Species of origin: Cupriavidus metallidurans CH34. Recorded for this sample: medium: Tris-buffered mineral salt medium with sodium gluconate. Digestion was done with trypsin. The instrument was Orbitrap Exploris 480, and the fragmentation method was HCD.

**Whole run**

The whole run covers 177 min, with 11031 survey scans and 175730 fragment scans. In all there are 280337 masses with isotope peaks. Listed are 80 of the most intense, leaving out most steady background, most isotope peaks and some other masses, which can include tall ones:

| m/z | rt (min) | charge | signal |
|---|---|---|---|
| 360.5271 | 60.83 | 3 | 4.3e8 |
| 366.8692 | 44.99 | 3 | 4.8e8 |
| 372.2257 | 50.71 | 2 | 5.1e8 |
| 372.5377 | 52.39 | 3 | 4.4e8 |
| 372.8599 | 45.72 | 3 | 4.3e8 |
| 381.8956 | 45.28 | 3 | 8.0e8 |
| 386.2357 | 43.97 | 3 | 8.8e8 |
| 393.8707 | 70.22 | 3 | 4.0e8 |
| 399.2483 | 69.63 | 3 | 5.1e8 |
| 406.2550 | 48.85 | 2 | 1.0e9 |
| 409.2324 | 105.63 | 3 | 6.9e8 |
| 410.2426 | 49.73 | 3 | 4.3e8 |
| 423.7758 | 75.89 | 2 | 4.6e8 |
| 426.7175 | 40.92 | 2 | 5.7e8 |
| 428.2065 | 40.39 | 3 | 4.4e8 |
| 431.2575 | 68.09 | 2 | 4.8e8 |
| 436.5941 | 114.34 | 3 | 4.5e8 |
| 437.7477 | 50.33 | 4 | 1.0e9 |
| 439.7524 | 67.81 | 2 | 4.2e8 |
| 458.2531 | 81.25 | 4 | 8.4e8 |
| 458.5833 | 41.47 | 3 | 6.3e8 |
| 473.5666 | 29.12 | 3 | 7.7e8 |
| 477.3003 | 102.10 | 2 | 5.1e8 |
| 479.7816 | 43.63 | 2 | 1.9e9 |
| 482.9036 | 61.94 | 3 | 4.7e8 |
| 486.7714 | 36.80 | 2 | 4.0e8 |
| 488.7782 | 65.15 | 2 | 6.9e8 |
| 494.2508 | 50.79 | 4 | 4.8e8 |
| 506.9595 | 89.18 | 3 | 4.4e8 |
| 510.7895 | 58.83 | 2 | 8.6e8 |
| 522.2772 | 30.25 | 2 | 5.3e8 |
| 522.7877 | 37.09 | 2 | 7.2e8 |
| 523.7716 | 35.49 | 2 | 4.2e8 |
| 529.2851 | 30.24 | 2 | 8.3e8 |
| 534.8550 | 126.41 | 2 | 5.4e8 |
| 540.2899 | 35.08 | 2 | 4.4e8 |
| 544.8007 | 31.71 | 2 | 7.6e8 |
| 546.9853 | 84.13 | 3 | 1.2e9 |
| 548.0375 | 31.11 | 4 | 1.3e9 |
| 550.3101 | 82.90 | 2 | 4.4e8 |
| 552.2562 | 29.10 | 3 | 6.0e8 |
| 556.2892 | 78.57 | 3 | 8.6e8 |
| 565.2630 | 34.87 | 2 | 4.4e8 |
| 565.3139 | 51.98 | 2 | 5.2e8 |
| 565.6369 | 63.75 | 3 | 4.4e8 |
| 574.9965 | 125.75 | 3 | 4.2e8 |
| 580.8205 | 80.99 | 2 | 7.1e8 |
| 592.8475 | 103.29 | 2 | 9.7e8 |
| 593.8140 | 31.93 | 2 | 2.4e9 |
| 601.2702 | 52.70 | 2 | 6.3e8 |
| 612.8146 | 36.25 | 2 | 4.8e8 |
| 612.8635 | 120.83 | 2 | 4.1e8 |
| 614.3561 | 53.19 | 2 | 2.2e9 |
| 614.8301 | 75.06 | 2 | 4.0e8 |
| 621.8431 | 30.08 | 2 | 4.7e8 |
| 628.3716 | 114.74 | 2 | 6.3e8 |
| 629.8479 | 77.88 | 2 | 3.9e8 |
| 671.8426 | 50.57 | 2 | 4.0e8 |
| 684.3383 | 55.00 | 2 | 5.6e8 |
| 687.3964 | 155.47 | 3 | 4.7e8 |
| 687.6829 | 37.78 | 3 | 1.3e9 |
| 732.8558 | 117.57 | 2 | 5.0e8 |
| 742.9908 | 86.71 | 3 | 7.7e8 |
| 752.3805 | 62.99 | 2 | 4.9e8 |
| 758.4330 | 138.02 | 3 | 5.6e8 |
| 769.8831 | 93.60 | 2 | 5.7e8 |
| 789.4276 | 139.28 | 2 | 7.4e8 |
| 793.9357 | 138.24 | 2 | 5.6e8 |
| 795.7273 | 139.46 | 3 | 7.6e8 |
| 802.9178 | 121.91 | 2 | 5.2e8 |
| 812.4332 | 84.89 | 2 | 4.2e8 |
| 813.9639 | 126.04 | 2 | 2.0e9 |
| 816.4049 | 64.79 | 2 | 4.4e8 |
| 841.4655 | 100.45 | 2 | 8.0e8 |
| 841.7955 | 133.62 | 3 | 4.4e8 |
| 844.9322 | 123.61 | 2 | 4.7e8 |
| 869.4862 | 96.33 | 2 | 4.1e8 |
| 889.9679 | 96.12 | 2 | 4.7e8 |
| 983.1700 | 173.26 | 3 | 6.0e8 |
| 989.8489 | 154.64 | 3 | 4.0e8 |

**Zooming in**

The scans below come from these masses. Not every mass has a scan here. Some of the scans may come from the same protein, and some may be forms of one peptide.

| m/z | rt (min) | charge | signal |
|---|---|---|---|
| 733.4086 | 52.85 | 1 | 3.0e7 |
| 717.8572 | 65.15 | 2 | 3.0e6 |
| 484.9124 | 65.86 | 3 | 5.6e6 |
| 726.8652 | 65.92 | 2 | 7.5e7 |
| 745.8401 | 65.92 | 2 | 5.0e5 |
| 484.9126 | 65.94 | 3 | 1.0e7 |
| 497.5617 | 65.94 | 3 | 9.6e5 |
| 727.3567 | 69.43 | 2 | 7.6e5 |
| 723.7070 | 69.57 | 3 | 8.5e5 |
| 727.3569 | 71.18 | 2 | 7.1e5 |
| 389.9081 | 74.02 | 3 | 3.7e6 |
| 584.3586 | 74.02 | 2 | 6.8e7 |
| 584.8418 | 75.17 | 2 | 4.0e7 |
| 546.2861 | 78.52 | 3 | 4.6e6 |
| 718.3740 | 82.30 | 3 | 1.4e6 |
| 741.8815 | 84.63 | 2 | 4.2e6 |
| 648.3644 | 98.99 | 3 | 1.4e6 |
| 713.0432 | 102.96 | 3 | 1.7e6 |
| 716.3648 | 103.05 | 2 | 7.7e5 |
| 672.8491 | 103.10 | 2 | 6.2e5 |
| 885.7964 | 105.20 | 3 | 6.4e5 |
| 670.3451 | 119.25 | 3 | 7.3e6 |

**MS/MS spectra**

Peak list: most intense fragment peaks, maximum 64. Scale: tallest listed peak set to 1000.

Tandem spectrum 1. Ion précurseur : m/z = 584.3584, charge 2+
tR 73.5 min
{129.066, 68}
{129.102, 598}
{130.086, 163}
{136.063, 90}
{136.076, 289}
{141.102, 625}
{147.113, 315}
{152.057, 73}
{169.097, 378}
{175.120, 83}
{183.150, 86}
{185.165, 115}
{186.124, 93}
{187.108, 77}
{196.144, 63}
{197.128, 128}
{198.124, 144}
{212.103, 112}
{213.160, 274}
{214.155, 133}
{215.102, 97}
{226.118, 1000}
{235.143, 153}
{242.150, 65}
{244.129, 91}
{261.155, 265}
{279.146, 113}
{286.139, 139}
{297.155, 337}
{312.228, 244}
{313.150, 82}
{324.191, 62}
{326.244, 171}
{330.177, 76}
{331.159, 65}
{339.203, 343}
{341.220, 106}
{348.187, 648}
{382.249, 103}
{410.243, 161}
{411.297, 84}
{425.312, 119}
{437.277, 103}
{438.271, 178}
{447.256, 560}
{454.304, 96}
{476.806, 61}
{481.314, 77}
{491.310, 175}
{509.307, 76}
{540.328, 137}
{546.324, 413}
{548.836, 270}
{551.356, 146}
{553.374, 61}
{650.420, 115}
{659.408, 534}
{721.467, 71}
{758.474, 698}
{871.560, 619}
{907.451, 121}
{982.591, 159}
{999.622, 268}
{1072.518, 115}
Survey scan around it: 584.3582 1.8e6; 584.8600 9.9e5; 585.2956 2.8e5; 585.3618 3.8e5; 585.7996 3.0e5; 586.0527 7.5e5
Candidate peptides:
1. APQIVLVVSNK (0.99)
From: ABC-type transporter, periplasmic component (Rmet_2122, Q1LLH5)
Peak labels:
mz,ion
147.113,y(1)
261.155,y(2)
348.187,y(3)
447.256,y(4)
546.324,y(5)
659.408,y(6)
758.474,y(7)
871.560,y(8)
999.622,y(9)
548.836,y(10)(2+)
169.097,b(2)
297.155,b(3)
410.243,b(4)
509.307,b(5)
721.467,b(7)
129.102,y(1)-H2O
130.086,y(1)-NH3
244.129,y(2)-NH3
330.177,y(3)-H2O
331.159,y(3)-NH3
982.591,y(9)-NH3
491.310,y(9)-H2O(2+)
540.328,y(10)-NH3(2+)
279.146,b(3)-H2O
141.102,a(2)
481.314,a(5)
185.165,internal IV-CO
187.108,internal VS
198.124,internal PQ-CO
213.160,internal IV
214.155,internal QI-CO
226.118,internal PQ
242.150,internal QI
312.228,internal VLV
326.244,internal IVL
339.203,internal PQI
341.220,internal QIV
411.297,internal VLVV
425.312,internal IVLV
438.271,internal PQIV
454.304,internal QIVL
551.356,internal PQIVL
650.420,internal PQIVLV

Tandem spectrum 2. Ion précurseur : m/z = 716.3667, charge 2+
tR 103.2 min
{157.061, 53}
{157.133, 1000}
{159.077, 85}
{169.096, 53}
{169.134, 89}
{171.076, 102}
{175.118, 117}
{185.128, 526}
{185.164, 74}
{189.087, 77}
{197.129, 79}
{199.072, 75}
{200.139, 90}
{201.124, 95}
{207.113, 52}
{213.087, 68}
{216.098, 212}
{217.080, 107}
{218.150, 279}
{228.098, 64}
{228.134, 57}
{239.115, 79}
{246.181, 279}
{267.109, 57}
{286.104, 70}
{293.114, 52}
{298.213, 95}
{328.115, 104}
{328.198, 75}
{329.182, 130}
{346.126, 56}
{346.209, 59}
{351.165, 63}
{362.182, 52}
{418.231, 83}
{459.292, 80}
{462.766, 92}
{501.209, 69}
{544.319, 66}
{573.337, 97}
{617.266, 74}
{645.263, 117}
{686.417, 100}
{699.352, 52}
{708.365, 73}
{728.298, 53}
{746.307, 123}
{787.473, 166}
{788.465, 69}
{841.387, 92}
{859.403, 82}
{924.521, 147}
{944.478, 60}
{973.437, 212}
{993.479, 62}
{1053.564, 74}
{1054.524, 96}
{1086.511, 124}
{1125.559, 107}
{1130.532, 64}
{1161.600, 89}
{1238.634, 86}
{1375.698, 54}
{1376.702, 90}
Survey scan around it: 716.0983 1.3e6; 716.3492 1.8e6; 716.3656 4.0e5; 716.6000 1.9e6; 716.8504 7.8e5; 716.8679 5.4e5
Candidate peptides:
1. SGAYEHTINLQAK (0.99)
From: ABC-type transporter, periplasmic component (Rmet_2122, Q1LLH5)
Peak labels:
mz,ion
218.150,y(2)
346.209,y(3)
459.292,y(4)
573.337,y(5)
686.417,y(6)
787.473,y(7)
924.521,y(8)
462.766,y(8)(2+)
1053.564,y(9)
216.098,b(3)
645.263,b(6)
746.307,b(7)
859.403,b(8)
973.437,b(9)
1086.511,b(10)
200.139,y(2)-H2O
201.124,y(2)-NH3
328.198,y(3)-H2O
329.182,y(3)-NH3
728.298,b(7)-H2O
841.387,b(8)-H2O
617.266,a(6)
501.209,internal AYEH

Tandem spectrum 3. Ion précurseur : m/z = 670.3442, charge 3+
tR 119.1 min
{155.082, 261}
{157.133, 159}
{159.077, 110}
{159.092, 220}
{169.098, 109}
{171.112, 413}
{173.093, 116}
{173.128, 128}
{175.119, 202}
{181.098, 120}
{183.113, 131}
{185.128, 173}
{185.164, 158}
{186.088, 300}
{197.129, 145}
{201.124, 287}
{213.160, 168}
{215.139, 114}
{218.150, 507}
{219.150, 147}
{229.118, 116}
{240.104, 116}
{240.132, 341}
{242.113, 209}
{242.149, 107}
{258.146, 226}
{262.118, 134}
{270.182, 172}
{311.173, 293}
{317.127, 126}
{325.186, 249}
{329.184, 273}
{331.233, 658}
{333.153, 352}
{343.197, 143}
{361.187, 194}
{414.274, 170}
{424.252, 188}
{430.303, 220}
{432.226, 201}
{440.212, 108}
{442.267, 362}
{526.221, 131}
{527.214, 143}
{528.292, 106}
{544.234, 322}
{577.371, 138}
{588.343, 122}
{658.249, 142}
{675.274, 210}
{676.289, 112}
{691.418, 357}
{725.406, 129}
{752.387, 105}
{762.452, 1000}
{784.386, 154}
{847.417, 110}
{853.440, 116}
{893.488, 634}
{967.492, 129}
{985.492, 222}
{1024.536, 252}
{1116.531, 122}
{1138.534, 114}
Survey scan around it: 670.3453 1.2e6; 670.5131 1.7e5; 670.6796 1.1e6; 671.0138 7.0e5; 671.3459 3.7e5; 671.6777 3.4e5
Candidate peptides:
1. IGVTAPGSSTNMMANFVLAK (0.99)
From: ABC-type transporter, periplasmic component (Rmet_2122, Q1LLH5)
Peak labels:
mz,ion
218.150,y(2)
331.233,y(3)
430.303,y(4)
577.371,y(5)
691.418,y(6)
762.452,y(7)
893.488,y(8)
1024.536,y(9)
784.386,y(15)(2+)
171.112,b(2)
270.182,b(3)
442.267,b(5)
985.492,b(11)
1116.531,b(12)
201.124,y(2)-NH3
424.252,b(5)-H2O
752.387,b(9)-H2O
853.440,b(10)-H2O
967.492,b(11)-H2O
414.274,a(5)
155.082,internal PG
157.133,internal LA-CO
169.098,internal AP
173.093,internal TA
185.128,internal LA
185.164,internal VL-CO
186.088,internal AN
213.160,internal VL
240.132,internal GVT-H2O
242.113,internal PGS
258.146,internal GVT
262.118,internal NF
317.127,internal MAN
329.184,internal GVTA
333.153,internal ANF
361.187,internal NFV
432.226,internal ANFV
544.234,internal PGSSTN
219.150,y(2) 13C

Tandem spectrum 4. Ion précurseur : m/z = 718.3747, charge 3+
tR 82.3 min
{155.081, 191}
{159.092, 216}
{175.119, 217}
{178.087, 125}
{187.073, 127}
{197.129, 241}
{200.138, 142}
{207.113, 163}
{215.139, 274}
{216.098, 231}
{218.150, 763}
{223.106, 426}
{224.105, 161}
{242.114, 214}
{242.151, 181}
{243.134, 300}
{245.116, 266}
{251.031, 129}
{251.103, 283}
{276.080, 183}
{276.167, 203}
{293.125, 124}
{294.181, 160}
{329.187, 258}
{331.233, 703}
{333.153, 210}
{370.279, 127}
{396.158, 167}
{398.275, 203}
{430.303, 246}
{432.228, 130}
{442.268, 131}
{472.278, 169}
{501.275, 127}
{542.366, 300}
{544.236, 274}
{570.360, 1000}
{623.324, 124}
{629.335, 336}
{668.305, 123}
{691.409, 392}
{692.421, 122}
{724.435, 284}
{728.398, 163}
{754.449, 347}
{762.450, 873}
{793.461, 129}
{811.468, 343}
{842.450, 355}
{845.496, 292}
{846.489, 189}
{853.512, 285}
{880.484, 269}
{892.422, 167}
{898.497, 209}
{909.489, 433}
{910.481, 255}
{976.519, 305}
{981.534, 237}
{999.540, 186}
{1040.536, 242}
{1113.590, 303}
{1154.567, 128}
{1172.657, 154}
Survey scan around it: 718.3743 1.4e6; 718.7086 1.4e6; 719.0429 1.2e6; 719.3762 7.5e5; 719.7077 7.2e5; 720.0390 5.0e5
Against scan 3, the neutral mass is about 144.09 Da heavier. The peaks in common include that scan's y(2), y(3), y(4), y(6) and y(7).
Candidate peptides:
1. KIGVTAPGSSTNMM(ox)ANFVLAK (0.98)
From: ABC-type transporter, periplasmic component (Rmet_2122, Q1LLH5)
Peak labels:
mz,ion
218.150,y(2)
331.233,y(3)
430.303,y(4)
691.409,y(6)
762.450,y(7)
909.489,y(8)
1040.536,y(9)
1154.567,y(10)
398.275,b(4)
570.360,b(6)
724.435,b(8)
811.468,b(9)
898.497,b(10)
999.540,b(11)
1113.590,b(12)
200.138,y(2)-H2O
793.461,b(9)-H2O
880.484,b(10)-H2O
981.534,b(11)-H2O
370.279,a(4)
542.366,a(6)
155.081,internal PG
216.098,internal TN
242.114,internal PGS
333.153,internal ANF
544.236,internal PGSSTN
Probably co-isolated: LTTAFGAPVVDNQNVQTAGPR/3 at m/z 719.37, with y(1) 175.119, b(2) 215.139, y(5) 501.275, y(6) 629.335, y(7) 728.398, y(8) 842.450

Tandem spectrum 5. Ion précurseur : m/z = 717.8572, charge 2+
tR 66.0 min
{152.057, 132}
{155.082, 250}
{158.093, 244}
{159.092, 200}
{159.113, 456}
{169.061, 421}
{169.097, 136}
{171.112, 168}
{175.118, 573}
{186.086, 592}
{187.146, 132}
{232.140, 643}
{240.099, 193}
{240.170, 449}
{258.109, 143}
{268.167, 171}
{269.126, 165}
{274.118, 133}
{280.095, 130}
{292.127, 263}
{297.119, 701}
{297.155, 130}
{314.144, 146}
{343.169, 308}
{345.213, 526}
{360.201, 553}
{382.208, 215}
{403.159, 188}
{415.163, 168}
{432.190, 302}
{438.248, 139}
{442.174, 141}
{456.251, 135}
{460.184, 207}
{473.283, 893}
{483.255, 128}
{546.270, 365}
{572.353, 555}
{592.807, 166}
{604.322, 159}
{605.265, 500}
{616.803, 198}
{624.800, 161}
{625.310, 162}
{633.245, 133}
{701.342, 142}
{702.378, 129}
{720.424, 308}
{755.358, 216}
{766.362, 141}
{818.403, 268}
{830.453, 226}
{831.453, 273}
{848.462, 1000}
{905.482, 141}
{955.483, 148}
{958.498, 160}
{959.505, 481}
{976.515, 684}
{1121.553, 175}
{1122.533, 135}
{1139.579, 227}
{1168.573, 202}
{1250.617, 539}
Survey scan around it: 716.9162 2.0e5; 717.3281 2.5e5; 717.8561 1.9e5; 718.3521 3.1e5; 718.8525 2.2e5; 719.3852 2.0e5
Candidate peptides: not identified

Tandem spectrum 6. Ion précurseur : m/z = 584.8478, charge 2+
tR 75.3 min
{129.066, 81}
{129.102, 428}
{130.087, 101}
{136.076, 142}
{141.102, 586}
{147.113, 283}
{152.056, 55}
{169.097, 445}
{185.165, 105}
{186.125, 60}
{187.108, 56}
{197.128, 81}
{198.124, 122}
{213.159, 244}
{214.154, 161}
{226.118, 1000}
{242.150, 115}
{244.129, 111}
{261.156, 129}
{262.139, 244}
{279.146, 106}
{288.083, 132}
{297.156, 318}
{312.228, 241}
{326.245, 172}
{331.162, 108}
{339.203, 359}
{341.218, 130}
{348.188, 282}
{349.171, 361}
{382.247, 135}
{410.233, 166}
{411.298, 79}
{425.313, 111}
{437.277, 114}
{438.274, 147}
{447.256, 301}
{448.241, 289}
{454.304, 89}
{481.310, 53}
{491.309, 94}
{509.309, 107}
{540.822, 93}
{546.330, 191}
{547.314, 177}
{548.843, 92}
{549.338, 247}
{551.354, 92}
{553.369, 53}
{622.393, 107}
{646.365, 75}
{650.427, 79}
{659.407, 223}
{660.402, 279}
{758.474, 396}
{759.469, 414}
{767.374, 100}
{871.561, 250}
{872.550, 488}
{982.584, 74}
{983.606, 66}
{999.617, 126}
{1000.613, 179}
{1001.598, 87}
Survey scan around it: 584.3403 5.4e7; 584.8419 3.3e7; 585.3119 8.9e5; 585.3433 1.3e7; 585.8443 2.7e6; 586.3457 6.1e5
Relative to scan 1, the neutral mass is about 0.98 Da heavier. Shared peaks include that scan's b(2), b(3), b(4), b(5) and y(1). Shifted by that mass: that scan's y(2) to 262.139, y(3) to 349.171, y(4) to 448.241, y(5) to 547.314, y(6) to 660.402.
Candidate peptides:
1. APQIVLVVSN(deam)K (0.85)
2. APQIVLVVSNK picked at isotope +1 (0.05)
From: ABC-type transporter, periplasmic component (Rmet_2122, Q1LLH5)
Peak labels under the best match:
mz,ion
147.113,y(1)
262.139,y(2)
349.171,y(3)
448.241,y(4)
547.314,y(5)
660.402,y(6)
759.469,y(7)
872.550,y(8)
1000.613,y(9)
549.338,y(10)(2+)
169.097,b(2)
297.156,b(3)
410.233,b(4)
509.309,b(5)
622.393,b(6)
129.102,y(1)-H2O
130.087,y(1)-NH3
244.129,y(2)-H2O
331.162,y(3)-H2O
982.584,y(9)-H2O
540.822,y(10)-NH3(2+)
279.146,b(3)-H2O
141.102,a(2)
382.247,a(4)
185.165,internal IV-CO
187.108,internal VS
198.124,internal PQ-CO
213.159,internal IV
214.154,internal QI-CO
226.118,internal PQ
242.150,internal QI
312.228,internal VLV
326.245,internal IVL
339.203,internal PQI
341.218,internal QIV
411.298,internal VLVV
425.313,internal IVLV
438.274,internal PQIV
454.304,internal QIVL
551.354,internal PQIVL
650.427,internal PQIVLV

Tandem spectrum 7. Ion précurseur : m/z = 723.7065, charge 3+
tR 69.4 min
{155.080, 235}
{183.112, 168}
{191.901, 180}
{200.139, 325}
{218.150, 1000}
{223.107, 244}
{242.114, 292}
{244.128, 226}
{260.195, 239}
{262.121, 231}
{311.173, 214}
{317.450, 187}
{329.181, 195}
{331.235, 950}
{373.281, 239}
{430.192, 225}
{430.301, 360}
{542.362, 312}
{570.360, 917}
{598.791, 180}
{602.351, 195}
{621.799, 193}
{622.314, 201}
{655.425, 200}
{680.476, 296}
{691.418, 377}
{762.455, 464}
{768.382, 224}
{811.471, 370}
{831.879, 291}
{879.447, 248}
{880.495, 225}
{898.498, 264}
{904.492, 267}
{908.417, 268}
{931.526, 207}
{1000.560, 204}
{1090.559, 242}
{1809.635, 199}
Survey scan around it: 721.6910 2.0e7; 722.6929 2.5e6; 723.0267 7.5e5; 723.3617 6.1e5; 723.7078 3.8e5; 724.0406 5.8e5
Relative to scan 4, the neutral mass is about 16.00 Da heavier. Recurring here: scan 4's b(6), b(9), b(10), y(2), y(3), y(4), y(6) and y(7).
Candidate peptides:
1. KIGVTAPGSSTNM(ox)M(ox)ANFVLAK (0.90)
From: ABC-type transporter, periplasmic component (Rmet_2122, Q1LLH5)
Peak labels:
mz,ion
218.150,y(2)
331.235,y(3)
430.301,y(4)
691.418,y(6)
762.455,y(7)
570.360,b(6)
811.471,b(9)
898.498,b(10)
200.139,y(2)-H2O
880.495,b(10)-H2O
621.799,b(13)-H2O(2+)
622.314,b(13)-NH3(2+)
155.080,internal PG
242.114,internal PGS
262.121,internal NF
329.181,internal GVTA
430.192,internal PGSST

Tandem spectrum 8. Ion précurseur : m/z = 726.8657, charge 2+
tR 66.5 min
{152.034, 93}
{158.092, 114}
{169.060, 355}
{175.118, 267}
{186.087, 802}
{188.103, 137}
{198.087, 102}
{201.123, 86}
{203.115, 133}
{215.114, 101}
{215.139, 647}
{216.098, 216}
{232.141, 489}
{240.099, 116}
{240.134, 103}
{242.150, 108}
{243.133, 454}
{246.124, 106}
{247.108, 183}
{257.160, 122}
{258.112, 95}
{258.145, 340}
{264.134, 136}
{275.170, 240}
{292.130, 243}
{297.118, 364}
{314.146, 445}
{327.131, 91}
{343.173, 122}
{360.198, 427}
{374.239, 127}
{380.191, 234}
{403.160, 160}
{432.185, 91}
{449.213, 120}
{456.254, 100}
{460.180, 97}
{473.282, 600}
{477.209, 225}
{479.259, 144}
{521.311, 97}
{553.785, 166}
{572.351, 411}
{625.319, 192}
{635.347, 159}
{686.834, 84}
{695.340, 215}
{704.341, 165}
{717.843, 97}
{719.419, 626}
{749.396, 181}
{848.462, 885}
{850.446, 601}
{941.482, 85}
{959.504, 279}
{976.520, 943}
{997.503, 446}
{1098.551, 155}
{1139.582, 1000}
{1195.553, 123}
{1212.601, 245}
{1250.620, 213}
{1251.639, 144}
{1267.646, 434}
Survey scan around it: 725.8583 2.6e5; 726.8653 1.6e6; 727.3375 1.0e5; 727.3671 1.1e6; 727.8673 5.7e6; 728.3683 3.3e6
Candidate peptides:
1. GQQYQEFVLQGR (0.99)
From: ABC-type transporter, periplasmic component (Rmet_2122, Q1LLH5)
Peak labels:
mz,ion
175.118,y(1)
232.141,y(2)
360.198,y(3)
473.282,y(4)
572.351,y(5)
719.419,y(6)
848.462,y(7)
976.520,y(8)
1139.582,y(9)
1267.646,y(10)
186.087,b(2)
314.146,b(3)
477.209,b(4)
215.114,y(2)-NH3
343.173,y(3)-NH3
456.254,y(4)-NH3
1250.620,y(10)-NH3
625.319,y(10)-H2O(2+)
169.060,b(2)-NH3
297.118,b(3)-NH3
460.180,b(4)-NH3
158.092,a(2)
449.213,a(4)
242.150,internal LQ
264.134,internal QY-CO
292.130,internal QY

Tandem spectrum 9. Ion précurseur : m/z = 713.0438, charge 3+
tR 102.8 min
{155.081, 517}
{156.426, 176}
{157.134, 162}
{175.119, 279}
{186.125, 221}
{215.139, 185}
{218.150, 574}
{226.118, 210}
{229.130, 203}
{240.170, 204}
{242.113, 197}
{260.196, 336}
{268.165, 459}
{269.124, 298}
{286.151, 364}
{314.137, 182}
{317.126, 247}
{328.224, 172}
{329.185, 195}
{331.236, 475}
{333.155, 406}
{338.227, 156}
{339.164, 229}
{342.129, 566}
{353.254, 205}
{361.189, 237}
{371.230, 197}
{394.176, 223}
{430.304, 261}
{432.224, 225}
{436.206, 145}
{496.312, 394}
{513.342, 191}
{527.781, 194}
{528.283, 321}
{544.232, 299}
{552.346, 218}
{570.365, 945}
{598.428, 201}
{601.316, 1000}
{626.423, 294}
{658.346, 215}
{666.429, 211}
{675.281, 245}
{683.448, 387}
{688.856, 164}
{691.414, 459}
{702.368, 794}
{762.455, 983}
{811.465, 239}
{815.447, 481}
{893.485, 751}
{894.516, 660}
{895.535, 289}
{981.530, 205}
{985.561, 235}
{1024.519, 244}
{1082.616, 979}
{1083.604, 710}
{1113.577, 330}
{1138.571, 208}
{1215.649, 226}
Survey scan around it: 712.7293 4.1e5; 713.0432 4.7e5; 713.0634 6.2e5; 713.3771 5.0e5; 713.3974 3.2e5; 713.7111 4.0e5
Against scan 4, this peptide measures about 15.99 Da lighter. The peaks in common include that scan's b(6), b(9), b(12), y(2), y(3), y(4), y(6) and y(7). Moved by the same mass: scan 4's y(8) to 893.485, y(10) to 1138.571.
Candidate peptides:
1. KIGVTAPGSSTNMMANFVLAK (0.99)
From: ABC-type transporter, periplasmic component (Rmet_2122, Q1LLH5)
Peak labels:
mz,ion
218.150,y(2)
331.236,y(3)
430.304,y(4)
691.414,y(6)
762.455,y(7)
893.485,y(8)
1024.519,y(9)
1138.571,y(10)
570.365,b(6)
811.465,b(9)
1113.577,b(12)
552.346,b(6)-H2O
981.530,b(11)-H2O
226.118,internal APG
242.113,internal PGS
317.126,internal MAN
333.155,internal ANF
361.189,internal NFV
371.230,internal IGVT
432.224,internal ANFV
544.232,internal PGSSTN

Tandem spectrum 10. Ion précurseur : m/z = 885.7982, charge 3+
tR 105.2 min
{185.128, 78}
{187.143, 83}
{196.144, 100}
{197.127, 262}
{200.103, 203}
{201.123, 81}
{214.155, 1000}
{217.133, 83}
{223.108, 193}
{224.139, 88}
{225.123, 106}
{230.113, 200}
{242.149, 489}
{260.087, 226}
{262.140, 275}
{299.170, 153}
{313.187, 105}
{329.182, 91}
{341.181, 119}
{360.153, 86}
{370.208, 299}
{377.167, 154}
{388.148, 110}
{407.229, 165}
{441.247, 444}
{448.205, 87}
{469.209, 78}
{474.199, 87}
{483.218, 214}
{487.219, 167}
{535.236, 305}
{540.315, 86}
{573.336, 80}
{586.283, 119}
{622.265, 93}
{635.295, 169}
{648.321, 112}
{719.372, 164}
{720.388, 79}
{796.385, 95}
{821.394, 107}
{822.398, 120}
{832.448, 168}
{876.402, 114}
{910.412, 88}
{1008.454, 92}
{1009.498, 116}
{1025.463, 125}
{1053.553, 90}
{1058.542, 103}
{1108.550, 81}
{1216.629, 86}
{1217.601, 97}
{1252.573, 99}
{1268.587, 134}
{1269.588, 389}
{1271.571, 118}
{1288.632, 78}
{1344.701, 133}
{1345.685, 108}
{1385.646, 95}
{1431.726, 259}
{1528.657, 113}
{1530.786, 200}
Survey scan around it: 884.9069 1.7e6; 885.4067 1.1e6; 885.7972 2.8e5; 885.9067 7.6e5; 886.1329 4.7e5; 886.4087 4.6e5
Candidate peptides:
1. (cam)-ALQAVVGGSADVVSGAYEHTINLQAK (0.40)
2. something unlisted (0.60)
From: ABC-type transporter, periplasmic component (Rmet_2122, Q1LLH5), if the peptide is right
Peak labels:
mz,ion
573.336,y(5)
1053.553,y(9)
1216.629,y(10)
1344.701,y(12)
1431.726,y(13)
1530.786,y(14)
1058.542,y(21)(2+)
242.149,b(2)
370.208,b(3)
441.247,b(4)
540.315,b(5)
201.123,y(2)-NH3
329.182,y(3)-NH3
224.139,b(2)-H2O
1009.498,b(11)-NH3
1108.550,b(12)-NH3
214.155,a(2)
299.170,internal QAV
313.187,internal LQA

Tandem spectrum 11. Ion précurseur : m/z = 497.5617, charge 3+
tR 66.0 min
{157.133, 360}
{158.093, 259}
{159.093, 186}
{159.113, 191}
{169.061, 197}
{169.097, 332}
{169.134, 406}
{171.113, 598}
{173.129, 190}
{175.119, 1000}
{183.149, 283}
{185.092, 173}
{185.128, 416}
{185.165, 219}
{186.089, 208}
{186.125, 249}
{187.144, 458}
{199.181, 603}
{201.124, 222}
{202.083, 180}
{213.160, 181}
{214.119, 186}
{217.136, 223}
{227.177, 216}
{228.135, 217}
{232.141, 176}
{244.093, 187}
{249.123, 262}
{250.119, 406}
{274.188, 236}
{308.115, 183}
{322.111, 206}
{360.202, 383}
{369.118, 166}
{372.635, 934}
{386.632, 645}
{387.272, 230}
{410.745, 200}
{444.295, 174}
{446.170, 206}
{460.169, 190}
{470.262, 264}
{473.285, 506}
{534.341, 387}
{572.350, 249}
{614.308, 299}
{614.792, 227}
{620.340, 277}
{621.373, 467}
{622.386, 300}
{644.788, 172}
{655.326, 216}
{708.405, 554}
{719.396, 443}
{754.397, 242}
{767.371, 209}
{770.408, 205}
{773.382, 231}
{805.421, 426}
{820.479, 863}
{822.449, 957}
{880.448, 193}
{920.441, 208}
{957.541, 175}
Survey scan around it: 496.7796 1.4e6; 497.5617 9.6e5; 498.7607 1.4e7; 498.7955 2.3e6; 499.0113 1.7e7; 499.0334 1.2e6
Compared with scan 8, the neutral mass is about 37.95 Da heavier. The peaks in common include scan 8's b(2), y(1), y(2), y(3), y(4) and y(5).
Candidate peptides:
1. GQQYQEFVLQGR + a calcium ion in place of two protons (+37.947 Da) (site open) (0.90)
From: ABC-type transporter, periplasmic component (Rmet_2122, Q1LLH5)
Peak labels:
mz,ion
175.119,y(1)
232.141,y(2)
360.202,y(3)
473.285,y(4)
572.350,y(5)
186.089,b(2)
644.788,y(10)-NH3(2+)
169.061,b(2)-NH3
158.093,a(2)

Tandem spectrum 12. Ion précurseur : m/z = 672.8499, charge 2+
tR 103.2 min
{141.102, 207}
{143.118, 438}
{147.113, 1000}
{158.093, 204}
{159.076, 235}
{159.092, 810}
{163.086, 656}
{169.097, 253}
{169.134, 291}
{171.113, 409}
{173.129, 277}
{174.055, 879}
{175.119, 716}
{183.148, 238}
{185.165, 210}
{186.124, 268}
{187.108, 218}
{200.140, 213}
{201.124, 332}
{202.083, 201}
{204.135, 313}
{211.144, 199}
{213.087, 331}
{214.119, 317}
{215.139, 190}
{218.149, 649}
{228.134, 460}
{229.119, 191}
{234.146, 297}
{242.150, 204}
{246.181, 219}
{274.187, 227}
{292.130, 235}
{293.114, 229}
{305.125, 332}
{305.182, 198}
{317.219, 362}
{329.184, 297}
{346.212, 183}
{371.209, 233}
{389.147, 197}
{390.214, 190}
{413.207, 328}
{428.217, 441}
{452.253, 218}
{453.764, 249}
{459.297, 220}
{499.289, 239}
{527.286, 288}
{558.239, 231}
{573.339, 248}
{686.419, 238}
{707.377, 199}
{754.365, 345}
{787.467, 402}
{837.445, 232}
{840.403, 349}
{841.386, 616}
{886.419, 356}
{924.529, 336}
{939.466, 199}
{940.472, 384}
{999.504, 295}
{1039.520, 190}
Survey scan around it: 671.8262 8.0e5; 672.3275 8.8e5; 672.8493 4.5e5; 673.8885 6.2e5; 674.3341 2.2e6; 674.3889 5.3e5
Compared with scan 2, the neutral mass is about 87.03 Da lighter. Recurring here: scan 2's y(2), y(3), y(4), y(5), y(6), y(7) and y(8). Moved by the same mass: scan 2's b(6) to 558.239 (b(5) here), b(9) to 886.419 (b(8) here).
Candidate peptides:
1. GAYEHTINLQAK (0.99)
From: ABC-type transporter, periplasmic component (Rmet_2122, Q1LLH5)
Peak labels:
mz,ion
147.113,y(1)
218.149,y(2)
346.212,y(3)
459.297,y(4)
573.339,y(5)
686.419,y(6)
787.467,y(7)
924.529,y(8)
527.286,y(9)(2+)
292.130,b(3)
558.239,b(5)
886.419,b(8)
999.504,b(9)
200.140,y(2)-H2O
201.124,y(2)-NH3
329.184,y(3)-NH3
453.764,y(8)-H2O(2+)
754.365,b(7)-H2O

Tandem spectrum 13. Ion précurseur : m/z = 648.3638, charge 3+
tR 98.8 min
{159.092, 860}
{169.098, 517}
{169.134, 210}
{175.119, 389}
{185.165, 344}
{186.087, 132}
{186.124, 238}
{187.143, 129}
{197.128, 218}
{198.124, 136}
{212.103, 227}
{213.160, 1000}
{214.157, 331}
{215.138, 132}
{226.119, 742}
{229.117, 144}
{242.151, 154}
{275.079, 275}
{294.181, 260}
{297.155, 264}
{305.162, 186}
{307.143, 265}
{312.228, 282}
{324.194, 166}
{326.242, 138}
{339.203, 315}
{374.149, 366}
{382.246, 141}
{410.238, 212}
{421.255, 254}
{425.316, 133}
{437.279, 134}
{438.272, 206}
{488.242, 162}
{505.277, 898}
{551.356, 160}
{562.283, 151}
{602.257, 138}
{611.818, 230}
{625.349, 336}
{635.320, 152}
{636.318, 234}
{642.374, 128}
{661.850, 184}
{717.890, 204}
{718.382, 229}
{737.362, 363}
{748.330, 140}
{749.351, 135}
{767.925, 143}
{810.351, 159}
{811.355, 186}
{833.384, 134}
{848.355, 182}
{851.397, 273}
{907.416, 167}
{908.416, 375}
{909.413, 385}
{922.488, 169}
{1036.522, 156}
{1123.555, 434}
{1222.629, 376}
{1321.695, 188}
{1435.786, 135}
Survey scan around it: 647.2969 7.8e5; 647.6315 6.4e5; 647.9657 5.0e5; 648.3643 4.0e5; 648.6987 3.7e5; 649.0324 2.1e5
Relative to scan 1, the neutral mass is about 775.37 Da heavier. Recurring here: that scan's b(2), b(3) and b(4). Shifted by that mass: that scan's y(1) to 922.488 (y(7) here), y(2) to 1036.522 (y(8) here), y(3) to 1123.555 (y(9) here), y(4) to 1222.629 (y(10) here), y(5) to 1321.695 (y(11) here).
Candidate peptides:
1. APQIVLVVSNK(cam)TMPNFK (0.90)
From: ABC-type transporter, periplasmic component (Rmet_2122, Q1LLH5)
Peak labels:
mz,ion
294.181,y(2)
505.277,y(4)
636.318,y(5)
737.362,y(6)
922.488,y(7)
1036.522,y(8)
1123.555,y(9)
562.283,y(9)(2+)
1222.629,y(10)
611.818,y(10)(2+)
1321.695,y(11)
717.890,y(12)(2+)
169.098,b(2)
297.155,b(3)
410.238,b(4)
382.246,a(4)
312.228,internal VLV
326.242,internal IVL
339.203,internal PQI
438.272,internal PQIV
551.356,internal PQIVL

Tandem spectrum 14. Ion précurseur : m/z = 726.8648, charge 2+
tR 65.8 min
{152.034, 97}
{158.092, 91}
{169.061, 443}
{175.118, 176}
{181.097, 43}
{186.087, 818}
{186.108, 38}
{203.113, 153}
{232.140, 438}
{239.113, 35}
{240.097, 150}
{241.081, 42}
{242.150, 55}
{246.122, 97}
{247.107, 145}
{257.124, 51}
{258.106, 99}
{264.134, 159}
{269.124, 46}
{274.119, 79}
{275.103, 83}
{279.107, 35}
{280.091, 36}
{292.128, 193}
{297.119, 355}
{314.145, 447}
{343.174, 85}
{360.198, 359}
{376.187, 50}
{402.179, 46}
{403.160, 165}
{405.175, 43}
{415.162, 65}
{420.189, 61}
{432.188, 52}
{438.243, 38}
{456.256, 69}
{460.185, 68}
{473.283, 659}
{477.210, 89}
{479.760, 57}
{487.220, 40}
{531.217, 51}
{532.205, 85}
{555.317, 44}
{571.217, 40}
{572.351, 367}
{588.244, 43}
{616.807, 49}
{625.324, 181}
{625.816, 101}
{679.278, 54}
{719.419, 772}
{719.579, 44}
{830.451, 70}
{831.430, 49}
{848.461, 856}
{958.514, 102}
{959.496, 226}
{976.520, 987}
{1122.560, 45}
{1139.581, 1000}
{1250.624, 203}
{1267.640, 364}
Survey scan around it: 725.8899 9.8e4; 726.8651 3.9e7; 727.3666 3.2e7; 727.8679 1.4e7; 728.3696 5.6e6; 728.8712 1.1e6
The same precursor as scan 8. Shared peaks include that scan's y(3), y(4), y(5), y(6), y(7), y(8), y(9) and y(10).
Candidate peptides:
1. GQQYQEFVLQGR (0.99)
From: ABC-type transporter, periplasmic component (Rmet_2122, Q1LLH5)
Peak labels:
mz,ion
175.118,y(1)
232.140,y(2)
360.198,y(3)
473.283,y(4)
572.351,y(5)
719.419,y(6)
848.461,y(7)
976.520,y(8)
1139.581,y(9)
1267.640,y(10)
186.087,b(2)
314.145,b(3)
477.210,b(4)
343.174,y(3)-NH3
456.256,y(4)-NH3
830.451,y(7)-H2O
831.430,y(7)-NH3
958.514,y(8)-H2O
959.496,y(8)-NH3
479.760,y(8)-H2O(2+)
1122.560,y(9)-NH3
1250.624,y(10)-NH3
625.324,y(10)-H2O(2+)
625.816,y(10)-NH3(2+)
169.061,b(2)-NH3
297.119,b(3)-NH3
460.185,b(4)-NH3
588.244,b(5)-NH3
158.092,a(2)
240.097,internal QE-H2O
242.150,internal LQ
257.124,internal QQ
258.106,internal QE
264.134,internal QY-CO
292.128,internal QY
376.187,internal EFV
405.175,internal QEF
420.189,internal QQY

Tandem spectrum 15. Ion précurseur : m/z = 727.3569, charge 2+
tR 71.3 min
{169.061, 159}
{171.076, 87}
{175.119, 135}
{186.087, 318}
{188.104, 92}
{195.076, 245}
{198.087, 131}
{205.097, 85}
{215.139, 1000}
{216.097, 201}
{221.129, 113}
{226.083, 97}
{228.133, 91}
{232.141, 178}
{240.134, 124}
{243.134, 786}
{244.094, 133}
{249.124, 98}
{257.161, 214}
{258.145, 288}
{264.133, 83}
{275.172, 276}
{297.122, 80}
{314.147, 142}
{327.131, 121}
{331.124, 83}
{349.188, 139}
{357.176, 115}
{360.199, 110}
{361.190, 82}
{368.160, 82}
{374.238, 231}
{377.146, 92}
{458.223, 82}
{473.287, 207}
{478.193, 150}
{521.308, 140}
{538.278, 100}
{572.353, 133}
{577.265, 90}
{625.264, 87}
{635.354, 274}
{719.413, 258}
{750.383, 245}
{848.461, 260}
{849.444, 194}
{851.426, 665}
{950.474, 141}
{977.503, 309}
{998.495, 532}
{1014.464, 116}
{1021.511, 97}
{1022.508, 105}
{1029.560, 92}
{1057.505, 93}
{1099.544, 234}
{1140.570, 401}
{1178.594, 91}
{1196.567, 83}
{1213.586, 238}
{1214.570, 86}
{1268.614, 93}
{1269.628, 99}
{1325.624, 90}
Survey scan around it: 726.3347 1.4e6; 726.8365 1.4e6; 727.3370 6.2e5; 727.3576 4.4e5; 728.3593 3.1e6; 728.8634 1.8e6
Relative to scan 8, the neutral mass is about 0.98 Da heavier. Recurring here: that scan's b(3), y(1), y(2), y(3), y(4), y(5), y(6) and y(7). Moved by the same mass: that scan's y(8) to 977.503, y(9) to 1140.570, y(10) to 1268.614.
Candidate peptides:
1. GQQYQ(deam)EFVLQGR (0.98)
From: ABC-type transporter, periplasmic component (Rmet_2122, Q1LLH5)
Peak labels:
mz,ion
175.119,y(1)
232.141,y(2)
360.199,y(3)
473.287,y(4)
572.353,y(5)
719.413,y(6)
848.461,y(7)
977.503,y(8)
1140.570,y(9)
1268.614,y(10)
186.087,b(2)
314.147,b(3)
169.061,b(2)-NH3
297.122,b(3)-NH3
1269.628,y(10) 13C

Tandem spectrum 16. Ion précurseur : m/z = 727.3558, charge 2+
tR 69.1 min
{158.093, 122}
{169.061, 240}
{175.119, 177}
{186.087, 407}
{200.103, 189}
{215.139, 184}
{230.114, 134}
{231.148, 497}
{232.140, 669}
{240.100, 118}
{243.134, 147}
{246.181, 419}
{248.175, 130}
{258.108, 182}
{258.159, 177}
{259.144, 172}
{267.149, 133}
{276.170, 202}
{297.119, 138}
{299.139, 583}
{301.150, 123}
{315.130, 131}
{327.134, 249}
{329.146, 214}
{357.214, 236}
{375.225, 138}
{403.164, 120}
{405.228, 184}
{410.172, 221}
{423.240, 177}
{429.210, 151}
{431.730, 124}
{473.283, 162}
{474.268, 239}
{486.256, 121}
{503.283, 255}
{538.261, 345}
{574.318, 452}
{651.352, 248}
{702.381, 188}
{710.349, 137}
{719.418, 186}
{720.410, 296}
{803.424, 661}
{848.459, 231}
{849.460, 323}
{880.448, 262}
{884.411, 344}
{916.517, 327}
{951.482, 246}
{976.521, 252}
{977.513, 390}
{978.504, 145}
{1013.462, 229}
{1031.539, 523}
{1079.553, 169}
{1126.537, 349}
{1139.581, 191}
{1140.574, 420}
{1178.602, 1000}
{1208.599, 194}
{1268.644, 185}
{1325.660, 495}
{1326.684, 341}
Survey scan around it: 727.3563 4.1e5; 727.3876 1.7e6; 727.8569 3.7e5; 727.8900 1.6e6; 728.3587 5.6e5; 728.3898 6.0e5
Candidate peptides:
1. GQQYQEFVLQ(deam)GR (0.50)
2. GQQYQ(deam)EFVLQGR (0.35)
3. GQQ(deam)YQEFVLQGR (0.15)
From: ABC-type transporter, periplasmic component (Rmet_2122, Q1LLH5)
Peak labels under the best match:
mz,ion
175.119,y(1)
232.140,y(2)
474.268,y(4)
720.410,y(6)
849.460,y(7)
977.513,y(8)
1140.574,y(9)
1268.644,y(10)
186.087,b(2)
169.061,b(2)-NH3
297.119,b(3)-NH3
158.093,a(2)

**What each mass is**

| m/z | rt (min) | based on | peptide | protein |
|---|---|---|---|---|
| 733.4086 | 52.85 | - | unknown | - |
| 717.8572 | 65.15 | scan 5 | unknown | - |
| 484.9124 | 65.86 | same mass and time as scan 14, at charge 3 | GQQYQEFVLQGR | ABC-type transporter, periplasmic component (Q1LLH5) |
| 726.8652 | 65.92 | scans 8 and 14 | GQQYQEFVLQGR | ABC-type transporter, periplasmic component (Q1LLH5) |
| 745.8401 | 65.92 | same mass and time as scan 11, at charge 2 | GQQYQEFVLQGR with a calcium ion in place of two protons (+37.947 Da) (unlocalised) | ABC-type transporter, periplasmic component (Q1LLH5) |
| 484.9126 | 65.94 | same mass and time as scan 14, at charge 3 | GQQYQEFVLQGR | ABC-type transporter, periplasmic component (Q1LLH5) |
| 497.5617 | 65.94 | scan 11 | GQQYQEFVLQGR with a calcium ion in place of two protons (+37.947 Da); the site is not settled | ABC-type transporter, periplasmic component (Q1LLH5) |
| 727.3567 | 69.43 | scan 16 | GQQYQEFVLQ(deam)GR (site uncertain) | ABC-type transporter, periplasmic component (Q1LLH5) |
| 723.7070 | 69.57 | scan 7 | KIGVTAPGSSTNM(ox)M(ox)ANFVLAK | ABC-type transporter, periplasmic component (Q1LLH5) |
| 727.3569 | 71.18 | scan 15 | GQQYQ(deam)EFVLQGR | ABC-type transporter, periplasmic component (Q1LLH5) |
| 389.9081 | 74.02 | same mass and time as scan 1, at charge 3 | APQIVLVVSNK | ABC-type transporter, periplasmic component (Q1LLH5) |
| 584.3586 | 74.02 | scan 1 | APQIVLVVSNK | ABC-type transporter, periplasmic component (Q1LLH5) |
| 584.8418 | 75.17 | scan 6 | APQIVLVVSN(deam)K | ABC-type transporter, periplasmic component (Q1LLH5) |
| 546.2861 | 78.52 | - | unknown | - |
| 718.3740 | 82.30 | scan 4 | KIGVTAPGSSTNMM(ox)ANFVLAK | ABC-type transporter, periplasmic component (Q1LLH5) |
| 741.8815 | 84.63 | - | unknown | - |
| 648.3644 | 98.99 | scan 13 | APQIVLVVSNK(cam)TMPNFK | ABC-type transporter, periplasmic component (Q1LLH5) |
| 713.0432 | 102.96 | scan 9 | KIGVTAPGSSTNMMANFVLAK | ABC-type transporter, periplasmic component (Q1LLH5) |
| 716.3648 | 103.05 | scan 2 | SGAYEHTINLQAK | ABC-type transporter, periplasmic component (Q1LLH5) |
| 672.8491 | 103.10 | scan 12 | GAYEHTINLQAK | ABC-type transporter, periplasmic component (Q1LLH5) |
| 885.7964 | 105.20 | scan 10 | (cam)-ALQAVVGGSADVVSGAYEHTINLQAK (only a guess) | ABC-type transporter, periplasmic component (Q1LLH5), if the peptide is right |
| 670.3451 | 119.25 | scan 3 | IGVTAPGSSTNMMANFVLAK | ABC-type transporter, periplasmic component (Q1LLH5) |

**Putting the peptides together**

- Scans 1, 2, 3, 4, 6, 7, 8, 9, 11, 12, 13, 14, 15 and 16: 7 peptides of ABC-type transporter, periplasmic component (Rmet_2122, Q1LLH5). These scans cover residues 93-134 and 143-163 of its 347 residues. Scan 10 may belong here too.